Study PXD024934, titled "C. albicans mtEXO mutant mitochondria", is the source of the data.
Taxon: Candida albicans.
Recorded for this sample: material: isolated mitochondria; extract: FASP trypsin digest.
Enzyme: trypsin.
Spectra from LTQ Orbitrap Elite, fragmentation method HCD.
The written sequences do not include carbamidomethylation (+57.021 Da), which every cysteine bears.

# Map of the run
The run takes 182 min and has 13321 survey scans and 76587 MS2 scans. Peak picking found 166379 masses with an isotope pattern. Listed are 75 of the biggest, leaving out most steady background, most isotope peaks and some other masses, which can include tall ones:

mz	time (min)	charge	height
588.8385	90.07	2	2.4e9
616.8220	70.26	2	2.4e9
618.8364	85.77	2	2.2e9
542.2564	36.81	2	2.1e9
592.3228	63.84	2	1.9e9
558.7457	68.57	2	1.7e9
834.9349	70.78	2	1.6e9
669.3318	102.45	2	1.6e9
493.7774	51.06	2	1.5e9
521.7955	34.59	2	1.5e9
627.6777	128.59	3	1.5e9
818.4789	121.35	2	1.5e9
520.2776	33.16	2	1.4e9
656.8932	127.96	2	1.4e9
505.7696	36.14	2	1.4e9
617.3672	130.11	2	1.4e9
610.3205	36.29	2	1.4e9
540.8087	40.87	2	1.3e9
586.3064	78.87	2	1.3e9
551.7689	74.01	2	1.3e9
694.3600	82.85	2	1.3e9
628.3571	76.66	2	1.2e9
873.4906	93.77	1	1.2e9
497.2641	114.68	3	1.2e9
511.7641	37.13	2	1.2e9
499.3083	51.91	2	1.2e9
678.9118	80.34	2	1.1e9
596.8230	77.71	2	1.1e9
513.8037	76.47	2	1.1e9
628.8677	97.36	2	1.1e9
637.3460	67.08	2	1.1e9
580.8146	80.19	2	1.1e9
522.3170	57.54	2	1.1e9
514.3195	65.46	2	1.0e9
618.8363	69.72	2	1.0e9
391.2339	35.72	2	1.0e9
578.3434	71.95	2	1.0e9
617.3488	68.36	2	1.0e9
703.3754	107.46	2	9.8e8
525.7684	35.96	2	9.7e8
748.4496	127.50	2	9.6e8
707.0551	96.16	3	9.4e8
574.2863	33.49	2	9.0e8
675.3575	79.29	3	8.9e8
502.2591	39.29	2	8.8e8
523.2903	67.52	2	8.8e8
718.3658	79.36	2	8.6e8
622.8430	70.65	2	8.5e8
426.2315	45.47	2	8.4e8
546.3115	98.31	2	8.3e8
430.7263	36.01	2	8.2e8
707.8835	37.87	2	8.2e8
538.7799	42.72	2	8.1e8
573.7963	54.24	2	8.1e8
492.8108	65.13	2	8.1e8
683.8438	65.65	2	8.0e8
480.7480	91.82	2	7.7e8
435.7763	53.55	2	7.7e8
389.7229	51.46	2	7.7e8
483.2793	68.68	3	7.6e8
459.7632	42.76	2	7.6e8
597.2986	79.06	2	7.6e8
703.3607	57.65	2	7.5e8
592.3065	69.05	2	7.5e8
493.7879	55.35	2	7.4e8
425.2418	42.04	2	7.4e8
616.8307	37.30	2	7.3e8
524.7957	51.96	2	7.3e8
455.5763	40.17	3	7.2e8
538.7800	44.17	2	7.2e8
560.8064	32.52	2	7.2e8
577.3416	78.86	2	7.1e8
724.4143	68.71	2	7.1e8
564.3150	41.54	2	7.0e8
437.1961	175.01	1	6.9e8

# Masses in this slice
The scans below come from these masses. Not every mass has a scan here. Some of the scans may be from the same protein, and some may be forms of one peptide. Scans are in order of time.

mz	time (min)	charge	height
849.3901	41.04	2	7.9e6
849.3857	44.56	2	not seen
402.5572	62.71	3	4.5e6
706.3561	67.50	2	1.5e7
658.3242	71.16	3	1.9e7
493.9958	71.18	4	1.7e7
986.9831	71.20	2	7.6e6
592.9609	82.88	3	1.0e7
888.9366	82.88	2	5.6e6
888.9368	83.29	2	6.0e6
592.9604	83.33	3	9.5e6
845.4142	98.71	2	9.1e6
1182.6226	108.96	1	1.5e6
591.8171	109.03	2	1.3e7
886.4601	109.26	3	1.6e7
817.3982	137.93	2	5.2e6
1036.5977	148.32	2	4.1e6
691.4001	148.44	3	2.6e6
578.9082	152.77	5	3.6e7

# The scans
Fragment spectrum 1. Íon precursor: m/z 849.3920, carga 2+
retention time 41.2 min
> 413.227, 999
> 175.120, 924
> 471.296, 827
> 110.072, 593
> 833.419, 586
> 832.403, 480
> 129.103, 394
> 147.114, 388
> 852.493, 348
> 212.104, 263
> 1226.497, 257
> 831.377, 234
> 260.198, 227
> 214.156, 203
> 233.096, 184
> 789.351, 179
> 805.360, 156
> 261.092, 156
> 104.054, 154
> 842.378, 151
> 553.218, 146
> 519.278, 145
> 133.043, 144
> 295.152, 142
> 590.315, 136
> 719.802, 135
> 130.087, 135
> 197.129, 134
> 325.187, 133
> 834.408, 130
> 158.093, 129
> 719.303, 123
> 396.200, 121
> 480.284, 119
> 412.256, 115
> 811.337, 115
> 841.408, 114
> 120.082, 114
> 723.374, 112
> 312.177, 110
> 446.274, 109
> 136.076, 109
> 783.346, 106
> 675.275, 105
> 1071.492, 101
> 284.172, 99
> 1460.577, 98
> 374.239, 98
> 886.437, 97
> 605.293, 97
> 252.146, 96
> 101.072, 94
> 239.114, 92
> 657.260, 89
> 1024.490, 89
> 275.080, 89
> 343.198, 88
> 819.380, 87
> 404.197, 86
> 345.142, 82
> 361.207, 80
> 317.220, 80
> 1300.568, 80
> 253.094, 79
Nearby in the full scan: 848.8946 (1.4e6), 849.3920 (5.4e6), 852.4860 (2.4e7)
Rank 1: MENGELHYHDPNLK picked at isotope +1
Match probability: 0.95
Other candidates: -
Annotated peaks: imm M 104.054, imm H 110.072, y_1-H2O+ 129.103, y_1-NH3+ 130.087, imm Y 136.076, y_1+ 147.114, a_2+ 233.096, y_2+ 260.198, b_2+ 261.092, int(PNL) 325.187, y_3+ 374.239, y_4+ 471.296, int(HYHD) 553.218, b_6-NH3+ 657.260, b_12++ 719.303, b_12++ isotope 719.802, y_6+ 723.374, a_7+ 783.346, b_7+ 811.337, y_7+ 886.437, b_10+ 1226.497

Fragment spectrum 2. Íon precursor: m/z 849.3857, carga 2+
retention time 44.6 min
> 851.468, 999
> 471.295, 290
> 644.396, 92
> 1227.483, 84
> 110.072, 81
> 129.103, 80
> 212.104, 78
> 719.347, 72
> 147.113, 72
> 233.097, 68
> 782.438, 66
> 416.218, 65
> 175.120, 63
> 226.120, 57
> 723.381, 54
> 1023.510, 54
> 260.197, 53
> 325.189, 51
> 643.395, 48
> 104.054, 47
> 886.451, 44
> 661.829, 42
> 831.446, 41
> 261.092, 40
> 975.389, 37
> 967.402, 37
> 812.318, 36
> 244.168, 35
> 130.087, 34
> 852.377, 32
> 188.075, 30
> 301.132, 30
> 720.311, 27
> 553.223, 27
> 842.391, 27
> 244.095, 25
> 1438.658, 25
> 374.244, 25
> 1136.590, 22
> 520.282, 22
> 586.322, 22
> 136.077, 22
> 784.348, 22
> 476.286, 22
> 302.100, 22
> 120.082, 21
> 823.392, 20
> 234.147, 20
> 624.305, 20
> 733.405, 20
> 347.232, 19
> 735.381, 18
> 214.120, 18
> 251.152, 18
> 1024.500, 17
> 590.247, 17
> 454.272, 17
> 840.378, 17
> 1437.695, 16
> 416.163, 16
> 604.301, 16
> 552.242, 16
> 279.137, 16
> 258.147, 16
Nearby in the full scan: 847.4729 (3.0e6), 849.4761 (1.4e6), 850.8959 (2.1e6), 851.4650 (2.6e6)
Rank 1: MEN[Deamidated]GELHYHDPNLK
Match probability: 0.99
Other candidates: -
Annotated peaks: imm M 104.054, imm H 110.072, y_1-H2O+ 129.103, y_1-NH3+ 130.087, imm Y 136.077, y_1+ 147.113, a_2+ 233.097, y_2+ 260.197, b_2+ 261.092, int(EN[Deamidated]G) 302.100, int(PNL) 325.189, y_3+ 374.244, y_4-NH3+ 454.272, y_4+ 471.295, y_5+ 586.322, y_10-H2O++ 624.305, y_11++ 661.829, y_12++ 719.347, y_6+ 723.381, b_7+ 812.318, parent-H2O++ 840.378, y_7+ 886.451, b_8+ 975.389, y_8+ 1023.510, y_9+ 1136.590, b_10+ 1227.483, y_12+ 1437.695

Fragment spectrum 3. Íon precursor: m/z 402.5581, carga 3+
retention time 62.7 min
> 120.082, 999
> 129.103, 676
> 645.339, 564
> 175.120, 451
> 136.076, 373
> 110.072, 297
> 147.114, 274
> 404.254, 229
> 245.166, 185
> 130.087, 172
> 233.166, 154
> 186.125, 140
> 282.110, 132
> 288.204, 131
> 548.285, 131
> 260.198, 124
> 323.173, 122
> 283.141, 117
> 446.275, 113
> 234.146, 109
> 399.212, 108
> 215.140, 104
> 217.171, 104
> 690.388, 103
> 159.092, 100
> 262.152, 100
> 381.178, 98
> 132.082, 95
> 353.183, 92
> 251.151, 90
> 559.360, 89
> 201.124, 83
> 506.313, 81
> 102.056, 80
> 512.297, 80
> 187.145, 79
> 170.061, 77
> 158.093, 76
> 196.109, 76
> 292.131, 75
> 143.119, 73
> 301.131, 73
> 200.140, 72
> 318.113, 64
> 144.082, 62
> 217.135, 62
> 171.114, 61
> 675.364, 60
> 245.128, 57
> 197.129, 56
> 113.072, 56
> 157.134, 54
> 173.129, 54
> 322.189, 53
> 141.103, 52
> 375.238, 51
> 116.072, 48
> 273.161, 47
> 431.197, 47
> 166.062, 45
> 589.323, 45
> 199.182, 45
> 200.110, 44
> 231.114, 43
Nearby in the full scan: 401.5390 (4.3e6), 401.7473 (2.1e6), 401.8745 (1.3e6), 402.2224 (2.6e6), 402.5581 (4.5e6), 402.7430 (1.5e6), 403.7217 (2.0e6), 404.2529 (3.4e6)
Rank 1: LFNGKPPFER picked at isotope +1
Match probability: 0.45
Other candidates: -
Annotated peaks: imm E 102.056, imm F 120.082, y_1-NH3+ 158.093, y_1+ 175.120, a_2+ 233.166, y_5++ 323.173, y_4+ 548.285, y_5+ 645.339

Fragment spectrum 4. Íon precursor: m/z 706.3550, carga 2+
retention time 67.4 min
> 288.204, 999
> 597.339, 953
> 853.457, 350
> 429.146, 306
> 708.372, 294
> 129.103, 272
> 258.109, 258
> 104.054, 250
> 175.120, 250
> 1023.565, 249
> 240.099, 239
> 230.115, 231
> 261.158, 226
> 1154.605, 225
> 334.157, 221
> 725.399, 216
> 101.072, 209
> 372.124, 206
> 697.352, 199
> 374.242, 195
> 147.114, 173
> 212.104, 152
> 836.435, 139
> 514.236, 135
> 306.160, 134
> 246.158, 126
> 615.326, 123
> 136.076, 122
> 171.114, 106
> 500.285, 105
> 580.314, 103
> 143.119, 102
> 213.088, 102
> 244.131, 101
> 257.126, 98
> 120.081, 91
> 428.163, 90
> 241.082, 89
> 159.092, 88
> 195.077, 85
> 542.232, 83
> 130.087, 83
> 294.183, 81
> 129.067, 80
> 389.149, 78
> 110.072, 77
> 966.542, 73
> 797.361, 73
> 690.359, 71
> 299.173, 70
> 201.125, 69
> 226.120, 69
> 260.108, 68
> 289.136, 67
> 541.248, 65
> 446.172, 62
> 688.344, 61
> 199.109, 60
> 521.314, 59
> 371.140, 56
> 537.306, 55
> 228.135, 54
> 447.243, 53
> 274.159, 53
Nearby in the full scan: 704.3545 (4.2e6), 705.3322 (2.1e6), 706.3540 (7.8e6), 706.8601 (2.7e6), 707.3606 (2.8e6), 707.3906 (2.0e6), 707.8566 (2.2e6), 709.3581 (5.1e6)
Rank 1: QEMGIQQPPDLR
Match probability: 0.99
Other candidates: -
Annotated peaks: a_1+ 101.072, imm M 104.054, int(GI-CO) 143.119, int(GI) 171.114, y_1+ 175.120, int(PD) 213.088, int(QP) 226.120, a_2+ 230.115, b_2-H2O+ 240.099, b_2-NH3+ 241.082, int(QQ) 257.126, b_2+ 258.109, y_2+ 288.204, int(GIQ) 299.173, b_3-H2O+ 371.140, b_3-NH3+ 372.124, b_3+ 389.149, b_4-H2O+ 428.163, b_4-NH3+ 429.146, b_4+ 446.172, y_4+ 500.285, b_5-H2O+ 541.248, b_5-NH3+ 542.232, y_5-NH3+ 580.314, y_5+ 597.339, parent-H2O++ 697.352, y_6-NH3+ 708.372, y_6+ 725.399, b_7-H2O+ 797.361, y_7-NH3+ 836.435, y_7+ 853.457, y_8+ 966.542, y_9+ 1023.565, y_10+ 1154.605

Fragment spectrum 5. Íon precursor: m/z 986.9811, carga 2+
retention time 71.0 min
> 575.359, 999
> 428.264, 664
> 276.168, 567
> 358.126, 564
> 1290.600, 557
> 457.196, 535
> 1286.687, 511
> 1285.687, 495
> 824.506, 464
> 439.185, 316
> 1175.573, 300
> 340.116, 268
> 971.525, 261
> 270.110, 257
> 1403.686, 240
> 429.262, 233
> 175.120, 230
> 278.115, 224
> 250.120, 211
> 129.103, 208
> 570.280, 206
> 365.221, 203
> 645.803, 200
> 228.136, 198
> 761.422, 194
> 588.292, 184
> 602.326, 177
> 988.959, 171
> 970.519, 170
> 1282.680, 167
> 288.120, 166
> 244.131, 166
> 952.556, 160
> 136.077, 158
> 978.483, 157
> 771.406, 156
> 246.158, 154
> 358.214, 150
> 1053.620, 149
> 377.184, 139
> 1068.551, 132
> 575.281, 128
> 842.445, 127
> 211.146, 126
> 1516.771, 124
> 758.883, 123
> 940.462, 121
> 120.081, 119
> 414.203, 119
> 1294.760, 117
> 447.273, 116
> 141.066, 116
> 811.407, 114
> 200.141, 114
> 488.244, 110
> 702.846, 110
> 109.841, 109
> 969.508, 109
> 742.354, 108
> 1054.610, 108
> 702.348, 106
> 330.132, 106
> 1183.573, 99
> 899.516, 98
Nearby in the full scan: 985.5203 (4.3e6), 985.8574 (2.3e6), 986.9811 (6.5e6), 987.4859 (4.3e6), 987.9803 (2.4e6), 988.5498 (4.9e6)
Rank 1: NYVNWLDKEHVSPDTR
Match probability: 0.99
Other candidates: -
Annotated peaks: imm Y 136.077, y_1+ 175.120, a_2+ 250.120, y_2+ 276.168, b_2+ 278.115, b_3+ 377.184, y_4+ 488.244, y_5+ 575.281, y_7+ 811.407, y_8+ 940.462, parent-NH3++ 978.483, y_9+ 1068.551, y_10+ 1183.573

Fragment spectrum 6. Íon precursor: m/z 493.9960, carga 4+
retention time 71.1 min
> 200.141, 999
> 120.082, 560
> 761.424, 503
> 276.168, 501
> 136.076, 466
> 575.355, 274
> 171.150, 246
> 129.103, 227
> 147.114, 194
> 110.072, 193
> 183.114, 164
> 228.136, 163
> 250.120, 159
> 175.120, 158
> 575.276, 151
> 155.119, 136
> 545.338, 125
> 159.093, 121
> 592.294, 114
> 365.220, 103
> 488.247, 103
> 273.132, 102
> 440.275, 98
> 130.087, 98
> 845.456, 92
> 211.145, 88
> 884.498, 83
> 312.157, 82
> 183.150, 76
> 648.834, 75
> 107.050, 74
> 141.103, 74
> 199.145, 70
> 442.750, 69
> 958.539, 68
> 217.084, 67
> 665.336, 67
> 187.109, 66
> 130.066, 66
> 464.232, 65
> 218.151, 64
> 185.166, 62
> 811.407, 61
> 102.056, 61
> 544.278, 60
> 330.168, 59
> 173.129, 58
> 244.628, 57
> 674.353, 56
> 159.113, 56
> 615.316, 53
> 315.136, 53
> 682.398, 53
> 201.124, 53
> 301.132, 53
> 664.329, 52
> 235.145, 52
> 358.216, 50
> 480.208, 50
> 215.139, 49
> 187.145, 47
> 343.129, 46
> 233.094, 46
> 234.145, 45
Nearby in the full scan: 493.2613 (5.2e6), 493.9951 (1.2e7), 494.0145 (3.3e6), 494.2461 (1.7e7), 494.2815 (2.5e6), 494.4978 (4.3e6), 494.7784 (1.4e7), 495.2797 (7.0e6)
The same neutral mass as scan 5, in a different charge state and at about the same time. Recurring here: that scan's y_1+, y_2+, y_4+, y_5+ and y_7+.
Rank 1: NYVNWLDKEHVSPDTR
Match probability: 0.99
Other candidates: -
Annotated peaks: imm E 102.056, imm H 110.072, imm Y 136.076, imm W 159.093, y_1+ 175.120, y_4++ 244.628, a_2+ 250.120, y_2+ 276.168, y_4+ 488.247, y_5+ 575.276, y_10++ 592.294, y_11++ 648.834, y_6+ 674.353, y_7+ 811.407

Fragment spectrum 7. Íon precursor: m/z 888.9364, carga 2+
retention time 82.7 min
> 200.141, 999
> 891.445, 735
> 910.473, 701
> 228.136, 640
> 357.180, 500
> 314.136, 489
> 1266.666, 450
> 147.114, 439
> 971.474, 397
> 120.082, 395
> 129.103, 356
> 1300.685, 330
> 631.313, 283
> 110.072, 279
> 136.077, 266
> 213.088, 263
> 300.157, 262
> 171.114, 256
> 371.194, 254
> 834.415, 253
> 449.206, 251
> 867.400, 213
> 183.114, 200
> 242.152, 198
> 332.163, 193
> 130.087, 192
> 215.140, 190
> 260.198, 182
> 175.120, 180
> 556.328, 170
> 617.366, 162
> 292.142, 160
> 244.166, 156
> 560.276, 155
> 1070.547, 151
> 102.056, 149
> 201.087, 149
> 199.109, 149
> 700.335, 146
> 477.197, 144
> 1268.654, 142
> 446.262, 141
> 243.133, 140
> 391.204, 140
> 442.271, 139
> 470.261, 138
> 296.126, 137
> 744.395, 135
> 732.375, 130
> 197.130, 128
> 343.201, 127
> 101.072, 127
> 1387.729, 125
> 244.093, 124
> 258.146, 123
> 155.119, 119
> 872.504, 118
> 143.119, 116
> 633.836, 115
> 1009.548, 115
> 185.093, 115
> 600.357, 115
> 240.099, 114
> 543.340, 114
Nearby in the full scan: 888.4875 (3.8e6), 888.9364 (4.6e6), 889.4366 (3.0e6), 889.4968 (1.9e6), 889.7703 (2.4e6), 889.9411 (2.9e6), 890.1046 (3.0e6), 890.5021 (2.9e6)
Rank 1: TPDYPGHVPLYNFEK
Match probability: 0.99
Other candidates: -
Annotated peaks: imm E 102.056, imm H 110.072, imm F 120.082, y_1-H2O+ 129.103, y_1-NH3+ 130.087, imm Y 136.077, y_1+ 147.114, a_2+ 171.114, b_2+ 199.109, y_2-H2O+ 258.146, int(PGH) 292.142, b_3-H2O+ 296.126, b_3+ 314.136, a_4+ 449.206, b_4+ 477.197, y_5+ 700.335, y_12++ 732.375, b_8+ 867.400, y_7+ 910.473, y_8+ 1009.548, y_11+ 1300.685

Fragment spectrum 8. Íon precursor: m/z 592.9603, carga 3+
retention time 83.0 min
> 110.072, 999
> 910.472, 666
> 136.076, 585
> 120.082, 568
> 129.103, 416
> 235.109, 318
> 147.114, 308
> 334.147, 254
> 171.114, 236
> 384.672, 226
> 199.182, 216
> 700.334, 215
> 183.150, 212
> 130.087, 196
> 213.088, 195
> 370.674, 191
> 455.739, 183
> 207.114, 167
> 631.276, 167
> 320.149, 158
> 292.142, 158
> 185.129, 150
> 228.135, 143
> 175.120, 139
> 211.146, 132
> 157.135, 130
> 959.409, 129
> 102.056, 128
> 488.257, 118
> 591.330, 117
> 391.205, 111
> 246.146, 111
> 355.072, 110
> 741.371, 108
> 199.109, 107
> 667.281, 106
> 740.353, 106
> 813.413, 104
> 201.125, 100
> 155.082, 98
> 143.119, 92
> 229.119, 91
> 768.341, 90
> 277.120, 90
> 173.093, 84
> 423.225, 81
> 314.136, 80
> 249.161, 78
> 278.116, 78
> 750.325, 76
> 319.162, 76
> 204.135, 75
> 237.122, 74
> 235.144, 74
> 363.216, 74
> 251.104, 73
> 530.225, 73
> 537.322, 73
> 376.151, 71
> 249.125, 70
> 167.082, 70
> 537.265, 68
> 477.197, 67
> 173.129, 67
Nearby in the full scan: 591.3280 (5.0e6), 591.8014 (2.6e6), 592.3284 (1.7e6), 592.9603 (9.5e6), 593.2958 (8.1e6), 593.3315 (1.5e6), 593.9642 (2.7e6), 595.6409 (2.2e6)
Same neutral mass as scan 7, in a different charge state and at about the same time. Recurring here: that scan's b_2+, b_3+, b_4+, y_1+, y_5+ and y_7+.
Rank 1: TPDYPGHVPLYNFEK
Match probability: 0.99
Other candidates: -
Annotated peaks: imm E 102.056, imm H 110.072, imm F 120.082, y_1-H2O+ 129.103, y_1-NH3+ 130.087, imm Y 136.076, y_1+ 147.114, int(PG) 155.082, a_2+ 171.114, int(PL-CO) 183.150, b_2+ 199.109, int(PL) 211.146, int(PD) 213.088, int(FE-CO) 249.125, int(FE) 277.120, int(YN) 278.116, int(PGH) 292.142, b_3+ 314.136, int(PDY) 376.151, b_7++ 384.672, y_3+ 423.225, y_7++ 455.739, b_4+ 477.197, int(PLYN) 488.257, int(PDYPG) 530.225, y_4+ 537.265, b_6+ 631.276, y_5+ 700.334, b_7-H2O+ 750.325, b_7+ 768.341, y_6+ 813.413, y_7+ 910.472

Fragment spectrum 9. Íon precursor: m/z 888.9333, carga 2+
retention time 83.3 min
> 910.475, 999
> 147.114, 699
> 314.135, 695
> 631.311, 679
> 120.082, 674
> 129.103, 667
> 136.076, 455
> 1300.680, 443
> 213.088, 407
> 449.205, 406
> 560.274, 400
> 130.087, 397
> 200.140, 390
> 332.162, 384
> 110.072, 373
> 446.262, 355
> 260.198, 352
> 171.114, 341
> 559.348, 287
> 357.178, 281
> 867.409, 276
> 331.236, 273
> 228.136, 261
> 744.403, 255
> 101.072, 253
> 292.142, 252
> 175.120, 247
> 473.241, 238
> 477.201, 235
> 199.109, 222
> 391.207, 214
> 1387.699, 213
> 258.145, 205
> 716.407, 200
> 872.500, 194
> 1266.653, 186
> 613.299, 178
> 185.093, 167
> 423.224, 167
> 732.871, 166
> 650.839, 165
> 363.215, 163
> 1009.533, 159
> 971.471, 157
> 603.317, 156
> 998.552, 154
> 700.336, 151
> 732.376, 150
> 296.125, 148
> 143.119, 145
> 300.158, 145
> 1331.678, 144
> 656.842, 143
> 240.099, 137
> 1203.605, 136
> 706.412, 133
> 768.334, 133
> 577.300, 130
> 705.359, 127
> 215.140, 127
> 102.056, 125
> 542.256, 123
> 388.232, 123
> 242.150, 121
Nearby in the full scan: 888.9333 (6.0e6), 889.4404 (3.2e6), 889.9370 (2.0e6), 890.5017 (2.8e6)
The same precursor as scan 7. Shared peaks include that scan's b_4+, b_8+, y_1+, y_5+, y_7+, y_8+, y_11+ and y_12++.
Rank 1: TPDYPGHVPLYNFEK
Match probability: 0.90
Other candidates: -
Annotated peaks: imm E 102.056, imm H 110.072, imm F 120.082, y_1-H2O+ 129.103, y_1-NH3+ 130.087, imm Y 136.076, y_1+ 147.114, a_2+ 171.114, int(PD-CO) 185.093, b_2+ 199.109, int(PD) 213.088, y_2-H2O+ 258.145, int(PGH) 292.142, b_3-H2O+ 296.125, b_3+ 314.135, y_3+ 423.224, a_4+ 449.205, b_4+ 477.201, y_11++ 650.839, y_5+ 700.336, y_12++ 732.376, y_12++ isotope 732.871, b_7+ 768.334, b_8+ 867.409, y_7+ 910.475, y_8+ 1009.533, y_10+ 1203.605, y_11+ 1300.680

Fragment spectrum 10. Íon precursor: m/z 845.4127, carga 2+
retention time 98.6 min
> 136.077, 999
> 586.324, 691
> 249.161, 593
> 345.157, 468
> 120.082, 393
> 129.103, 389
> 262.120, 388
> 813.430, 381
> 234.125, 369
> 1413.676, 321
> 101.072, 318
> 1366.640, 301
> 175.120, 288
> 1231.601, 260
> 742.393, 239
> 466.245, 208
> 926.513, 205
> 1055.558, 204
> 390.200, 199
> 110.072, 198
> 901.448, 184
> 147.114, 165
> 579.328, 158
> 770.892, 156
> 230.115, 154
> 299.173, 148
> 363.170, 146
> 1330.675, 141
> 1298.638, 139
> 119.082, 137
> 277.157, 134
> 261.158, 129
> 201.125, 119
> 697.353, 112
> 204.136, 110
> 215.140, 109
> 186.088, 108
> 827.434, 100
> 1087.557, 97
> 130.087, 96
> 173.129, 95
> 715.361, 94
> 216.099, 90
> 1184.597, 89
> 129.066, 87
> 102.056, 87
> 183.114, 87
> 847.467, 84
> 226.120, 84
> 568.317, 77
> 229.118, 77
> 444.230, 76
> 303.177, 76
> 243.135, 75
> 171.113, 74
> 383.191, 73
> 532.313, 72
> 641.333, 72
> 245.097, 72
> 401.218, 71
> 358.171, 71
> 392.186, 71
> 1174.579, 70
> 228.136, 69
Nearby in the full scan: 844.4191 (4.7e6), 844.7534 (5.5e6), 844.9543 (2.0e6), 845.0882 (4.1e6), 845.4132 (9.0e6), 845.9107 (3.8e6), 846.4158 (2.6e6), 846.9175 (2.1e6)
Rank 1: YIDNEELAYIYQR
Match probability: 0.99
Other candidates: -
Annotated peaks: imm Q 101.072, imm E 102.056, imm Y 136.077, y_1+ 175.120, a_2+ 249.161, b_2+ 277.157, y_2+ 303.177, b_3+ 392.186, y_3+ 466.245, y_4+ 579.328, y_5+ 742.393, y_6+ 813.430, y_7+ 926.513, y_8+ 1055.558, y_9+ 1184.597, y_10+ 1298.638, y_11+ 1413.676

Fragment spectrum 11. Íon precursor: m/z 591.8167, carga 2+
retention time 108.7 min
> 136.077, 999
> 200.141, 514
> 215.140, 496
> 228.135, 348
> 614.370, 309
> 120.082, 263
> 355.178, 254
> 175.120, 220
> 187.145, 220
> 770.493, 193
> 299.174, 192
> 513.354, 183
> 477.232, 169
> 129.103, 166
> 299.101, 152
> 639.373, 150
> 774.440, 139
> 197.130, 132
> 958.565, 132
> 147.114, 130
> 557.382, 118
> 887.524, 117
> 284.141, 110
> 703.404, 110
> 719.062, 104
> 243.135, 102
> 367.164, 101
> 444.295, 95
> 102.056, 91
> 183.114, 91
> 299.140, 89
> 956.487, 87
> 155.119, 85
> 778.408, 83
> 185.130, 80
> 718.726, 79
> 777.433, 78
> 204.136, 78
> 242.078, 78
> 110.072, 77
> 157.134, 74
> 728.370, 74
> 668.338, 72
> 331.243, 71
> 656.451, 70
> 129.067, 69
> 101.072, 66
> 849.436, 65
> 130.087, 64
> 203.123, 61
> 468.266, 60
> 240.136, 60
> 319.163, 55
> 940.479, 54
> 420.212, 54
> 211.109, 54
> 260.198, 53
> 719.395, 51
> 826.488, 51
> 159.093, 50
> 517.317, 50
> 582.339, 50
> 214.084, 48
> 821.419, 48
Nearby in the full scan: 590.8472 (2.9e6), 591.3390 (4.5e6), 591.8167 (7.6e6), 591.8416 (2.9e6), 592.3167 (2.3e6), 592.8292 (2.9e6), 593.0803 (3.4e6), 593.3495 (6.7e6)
Rank 1: EIYYPWAIK
Match probability: 0.99
Other candidates: -
Annotated peaks: a_1+ 102.056, y_1-H2O+ 129.103, y_1-NH3+ 130.087, imm Y 136.077, y_1+ 147.114, imm W 159.093, a_2+ 215.140, b_2+ 243.135, y_2+ 260.198, y_5-NH3++ 299.174, int(PWA) 355.178, int(PWAI) 468.266, y_4+ 517.317, y_5+ 614.370, y_6+ 777.433

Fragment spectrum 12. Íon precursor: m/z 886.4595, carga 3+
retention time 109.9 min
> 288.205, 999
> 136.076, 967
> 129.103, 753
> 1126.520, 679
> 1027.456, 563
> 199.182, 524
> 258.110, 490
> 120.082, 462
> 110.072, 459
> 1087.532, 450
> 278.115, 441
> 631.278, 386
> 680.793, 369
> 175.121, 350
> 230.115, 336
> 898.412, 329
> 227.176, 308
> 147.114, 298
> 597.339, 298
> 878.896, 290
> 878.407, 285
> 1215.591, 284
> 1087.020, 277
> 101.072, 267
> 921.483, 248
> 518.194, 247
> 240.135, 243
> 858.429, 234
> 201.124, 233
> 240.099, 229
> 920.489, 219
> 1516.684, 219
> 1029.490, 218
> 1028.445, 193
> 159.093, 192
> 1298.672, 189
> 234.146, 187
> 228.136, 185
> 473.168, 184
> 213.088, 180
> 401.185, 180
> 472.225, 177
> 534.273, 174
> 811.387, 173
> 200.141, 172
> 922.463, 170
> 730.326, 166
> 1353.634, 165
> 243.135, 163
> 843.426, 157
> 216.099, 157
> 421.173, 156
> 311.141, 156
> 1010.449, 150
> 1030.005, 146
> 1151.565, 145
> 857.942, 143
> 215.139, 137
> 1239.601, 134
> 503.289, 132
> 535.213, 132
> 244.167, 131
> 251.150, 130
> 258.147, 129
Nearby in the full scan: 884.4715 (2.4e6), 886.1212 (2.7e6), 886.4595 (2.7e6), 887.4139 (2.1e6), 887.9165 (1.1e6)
Rank 1: ILEKDVDEFRQEMGIQQPPDLR picked at isotope +1
Match probability: 0.80
Other candidates: -
Annotated peaks: imm Q 101.072, imm F 120.082, y_1+ 175.121, a_2+ 199.182, b_2+ 227.176, b_4-NH3++ 234.146, y_2+ 288.205, y_5+ 597.339, y_14++ 857.942, y_15++ 922.463, y_18++ 1087.020, y_20++ 1215.591

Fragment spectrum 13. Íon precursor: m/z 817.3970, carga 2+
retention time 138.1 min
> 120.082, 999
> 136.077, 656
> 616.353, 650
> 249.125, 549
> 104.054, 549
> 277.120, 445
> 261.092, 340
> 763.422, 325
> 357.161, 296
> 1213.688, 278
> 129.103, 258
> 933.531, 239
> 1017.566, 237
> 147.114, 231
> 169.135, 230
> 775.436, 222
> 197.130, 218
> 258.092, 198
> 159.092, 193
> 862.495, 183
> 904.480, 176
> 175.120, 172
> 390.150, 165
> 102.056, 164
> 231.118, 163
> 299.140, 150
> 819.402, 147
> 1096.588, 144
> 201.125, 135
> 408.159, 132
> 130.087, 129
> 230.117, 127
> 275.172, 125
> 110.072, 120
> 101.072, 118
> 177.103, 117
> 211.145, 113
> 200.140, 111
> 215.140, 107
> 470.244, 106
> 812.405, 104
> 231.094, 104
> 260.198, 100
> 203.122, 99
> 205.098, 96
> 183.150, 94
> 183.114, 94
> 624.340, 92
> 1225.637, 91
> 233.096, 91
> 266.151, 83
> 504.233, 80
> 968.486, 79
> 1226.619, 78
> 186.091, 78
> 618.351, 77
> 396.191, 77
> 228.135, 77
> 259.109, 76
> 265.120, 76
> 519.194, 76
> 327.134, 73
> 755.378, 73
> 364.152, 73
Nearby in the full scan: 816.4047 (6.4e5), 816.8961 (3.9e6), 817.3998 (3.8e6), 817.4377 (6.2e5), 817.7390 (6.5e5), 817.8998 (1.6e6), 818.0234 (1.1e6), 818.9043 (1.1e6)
Rank 1: unassigned

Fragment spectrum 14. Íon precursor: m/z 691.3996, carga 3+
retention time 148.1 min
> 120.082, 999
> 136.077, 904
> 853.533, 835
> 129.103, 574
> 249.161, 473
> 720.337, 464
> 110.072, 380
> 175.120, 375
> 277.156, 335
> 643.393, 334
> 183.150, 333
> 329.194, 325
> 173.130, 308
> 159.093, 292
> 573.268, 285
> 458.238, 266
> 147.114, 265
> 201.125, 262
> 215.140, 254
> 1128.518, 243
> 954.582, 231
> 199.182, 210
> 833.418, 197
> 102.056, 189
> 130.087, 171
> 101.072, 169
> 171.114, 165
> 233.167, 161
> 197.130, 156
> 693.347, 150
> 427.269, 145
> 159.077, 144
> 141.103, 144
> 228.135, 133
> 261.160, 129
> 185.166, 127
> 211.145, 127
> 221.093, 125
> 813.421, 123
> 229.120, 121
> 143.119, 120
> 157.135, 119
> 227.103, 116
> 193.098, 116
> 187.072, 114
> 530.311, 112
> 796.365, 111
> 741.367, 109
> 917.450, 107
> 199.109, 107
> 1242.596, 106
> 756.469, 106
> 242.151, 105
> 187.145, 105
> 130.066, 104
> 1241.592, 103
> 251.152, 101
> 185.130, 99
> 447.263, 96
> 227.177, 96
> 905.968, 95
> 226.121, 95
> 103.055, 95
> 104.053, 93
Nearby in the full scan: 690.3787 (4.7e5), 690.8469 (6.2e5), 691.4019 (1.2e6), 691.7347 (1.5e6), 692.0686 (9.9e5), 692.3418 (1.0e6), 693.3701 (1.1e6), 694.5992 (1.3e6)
Rank 1: YIVALGESTAITPILQNLR
Match probability: 0.90
Other candidates: -
Annotated peaks: imm Q 101.072, imm E 102.056, imm Y 136.077, y_1+ 175.120, int(ALG) 242.151, a_2+ 249.161, b_2+ 277.156, y_7++ 427.269, b_4+ 447.263, y_4+ 530.311, y_5+ 643.393, y_7+ 853.533, y_8+ 954.582

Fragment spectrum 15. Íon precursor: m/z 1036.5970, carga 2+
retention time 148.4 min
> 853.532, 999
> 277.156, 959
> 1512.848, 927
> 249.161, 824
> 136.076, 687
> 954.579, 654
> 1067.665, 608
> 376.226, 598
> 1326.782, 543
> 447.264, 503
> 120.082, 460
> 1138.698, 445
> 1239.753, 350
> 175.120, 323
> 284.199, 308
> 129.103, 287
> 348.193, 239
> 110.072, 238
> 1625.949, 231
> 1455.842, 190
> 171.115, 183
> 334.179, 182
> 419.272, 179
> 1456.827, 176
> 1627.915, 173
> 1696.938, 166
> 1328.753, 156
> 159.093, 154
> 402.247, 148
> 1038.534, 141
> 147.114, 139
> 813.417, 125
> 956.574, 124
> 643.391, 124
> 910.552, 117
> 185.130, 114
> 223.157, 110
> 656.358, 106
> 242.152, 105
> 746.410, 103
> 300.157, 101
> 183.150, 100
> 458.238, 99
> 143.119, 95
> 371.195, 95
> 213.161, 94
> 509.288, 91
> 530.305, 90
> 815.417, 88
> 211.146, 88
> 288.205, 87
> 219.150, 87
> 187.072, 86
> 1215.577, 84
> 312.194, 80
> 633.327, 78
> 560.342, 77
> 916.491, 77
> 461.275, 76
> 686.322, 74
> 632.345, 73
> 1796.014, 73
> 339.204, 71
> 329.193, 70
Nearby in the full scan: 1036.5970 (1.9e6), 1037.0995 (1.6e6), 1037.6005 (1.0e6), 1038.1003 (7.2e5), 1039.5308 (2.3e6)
Same neutral mass as scan 14, at another charge and at about the same time. Shared peaks include scan 14's b_2+, b_4+, y_1+, y_4+, y_5+, y_7+ and y_8+.
Rank 1: YIVALGESTAITPILQNLR
Match probability: 0.99
Other candidates: -
Annotated peaks: imm Y 136.076, int(VA-CO) 143.119, int(VA) 171.115, y_1+ 175.120, int(PI-CO) 183.150, int(AL) 185.130, int(GE) 187.072, int(PI) 211.146, int(IV) 213.161, int(LQ) 242.152, a_2+ 249.161, b_2+ 277.156, int(IVA) 284.199, y_2+ 288.205, int(LGE) 300.157, int(ITP) 312.194, int(ALGE) 371.195, b_3+ 376.226, y_3+ 402.247, b_4+ 447.264, y_4+ 530.305, b_5+ 560.342, y_5+ 643.391, b_7+ 746.410, y_7+ 853.532, b_9-H2O+ 916.491, y_8+ 954.579, y_9+ 1067.665, y_10+ 1138.698, y_11+ 1239.753, y_12+ 1326.782, y_13+ 1455.842, y_14+ 1512.848, y_15+ 1625.949, y_17+ 1796.014

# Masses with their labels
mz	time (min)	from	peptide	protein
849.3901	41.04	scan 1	MENGELHYHDPNLK picked at isotope +1	COQ4
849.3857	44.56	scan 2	MEN[Deamidated]GELHYHDPNLK	COQ4
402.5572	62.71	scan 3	LFNGKPPFER picked at isotope +1 (only a guess)	COQ4, if the peptide is right
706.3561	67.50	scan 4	QEMGIQQPPDLR	COQ4
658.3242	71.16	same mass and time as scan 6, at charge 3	NYVNWLDKEHVSPDTR	COQ4
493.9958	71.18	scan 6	NYVNWLDKEHVSPDTR	COQ4
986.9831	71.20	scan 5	NYVNWLDKEHVSPDTR	COQ4
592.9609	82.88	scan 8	TPDYPGHVPLYNFEK	COQ4
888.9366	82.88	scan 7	TPDYPGHVPLYNFEK	COQ4
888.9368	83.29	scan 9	TPDYPGHVPLYNFEK	COQ4
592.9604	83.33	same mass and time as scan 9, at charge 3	TPDYPGHVPLYNFEK	COQ4
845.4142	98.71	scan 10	YIDNEELAYIYQR	COQ4
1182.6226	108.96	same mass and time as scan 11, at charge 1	EIYYPWAIK	COQ4
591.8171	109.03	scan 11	EIYYPWAIK	COQ4
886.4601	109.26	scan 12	ILEKDVDEFRQEMGIQQPPDLR picked at isotope +1 (uncertain)	COQ4, if the peptide is right
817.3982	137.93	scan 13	unknown	-
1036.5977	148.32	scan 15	YIVALGESTAITPILQNLR	COQ4
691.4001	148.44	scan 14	YIVALGESTAITPILQNLR	COQ4
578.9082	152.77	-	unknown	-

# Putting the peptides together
- Scans 1, 2, 4, 5, 6, 7, 8, 9, 10, 11, 14 and 15: 7 peptides of Ubiquinone biosynthesis protein COQ4, mitochondrial (COQ4, Q5AI44). These scans cover residues 47-60, 76-90, 110-128, 168-183, 188-200, 258-266 and 292-303 of its 323 residues. Scans 3 and 12 may belong here too.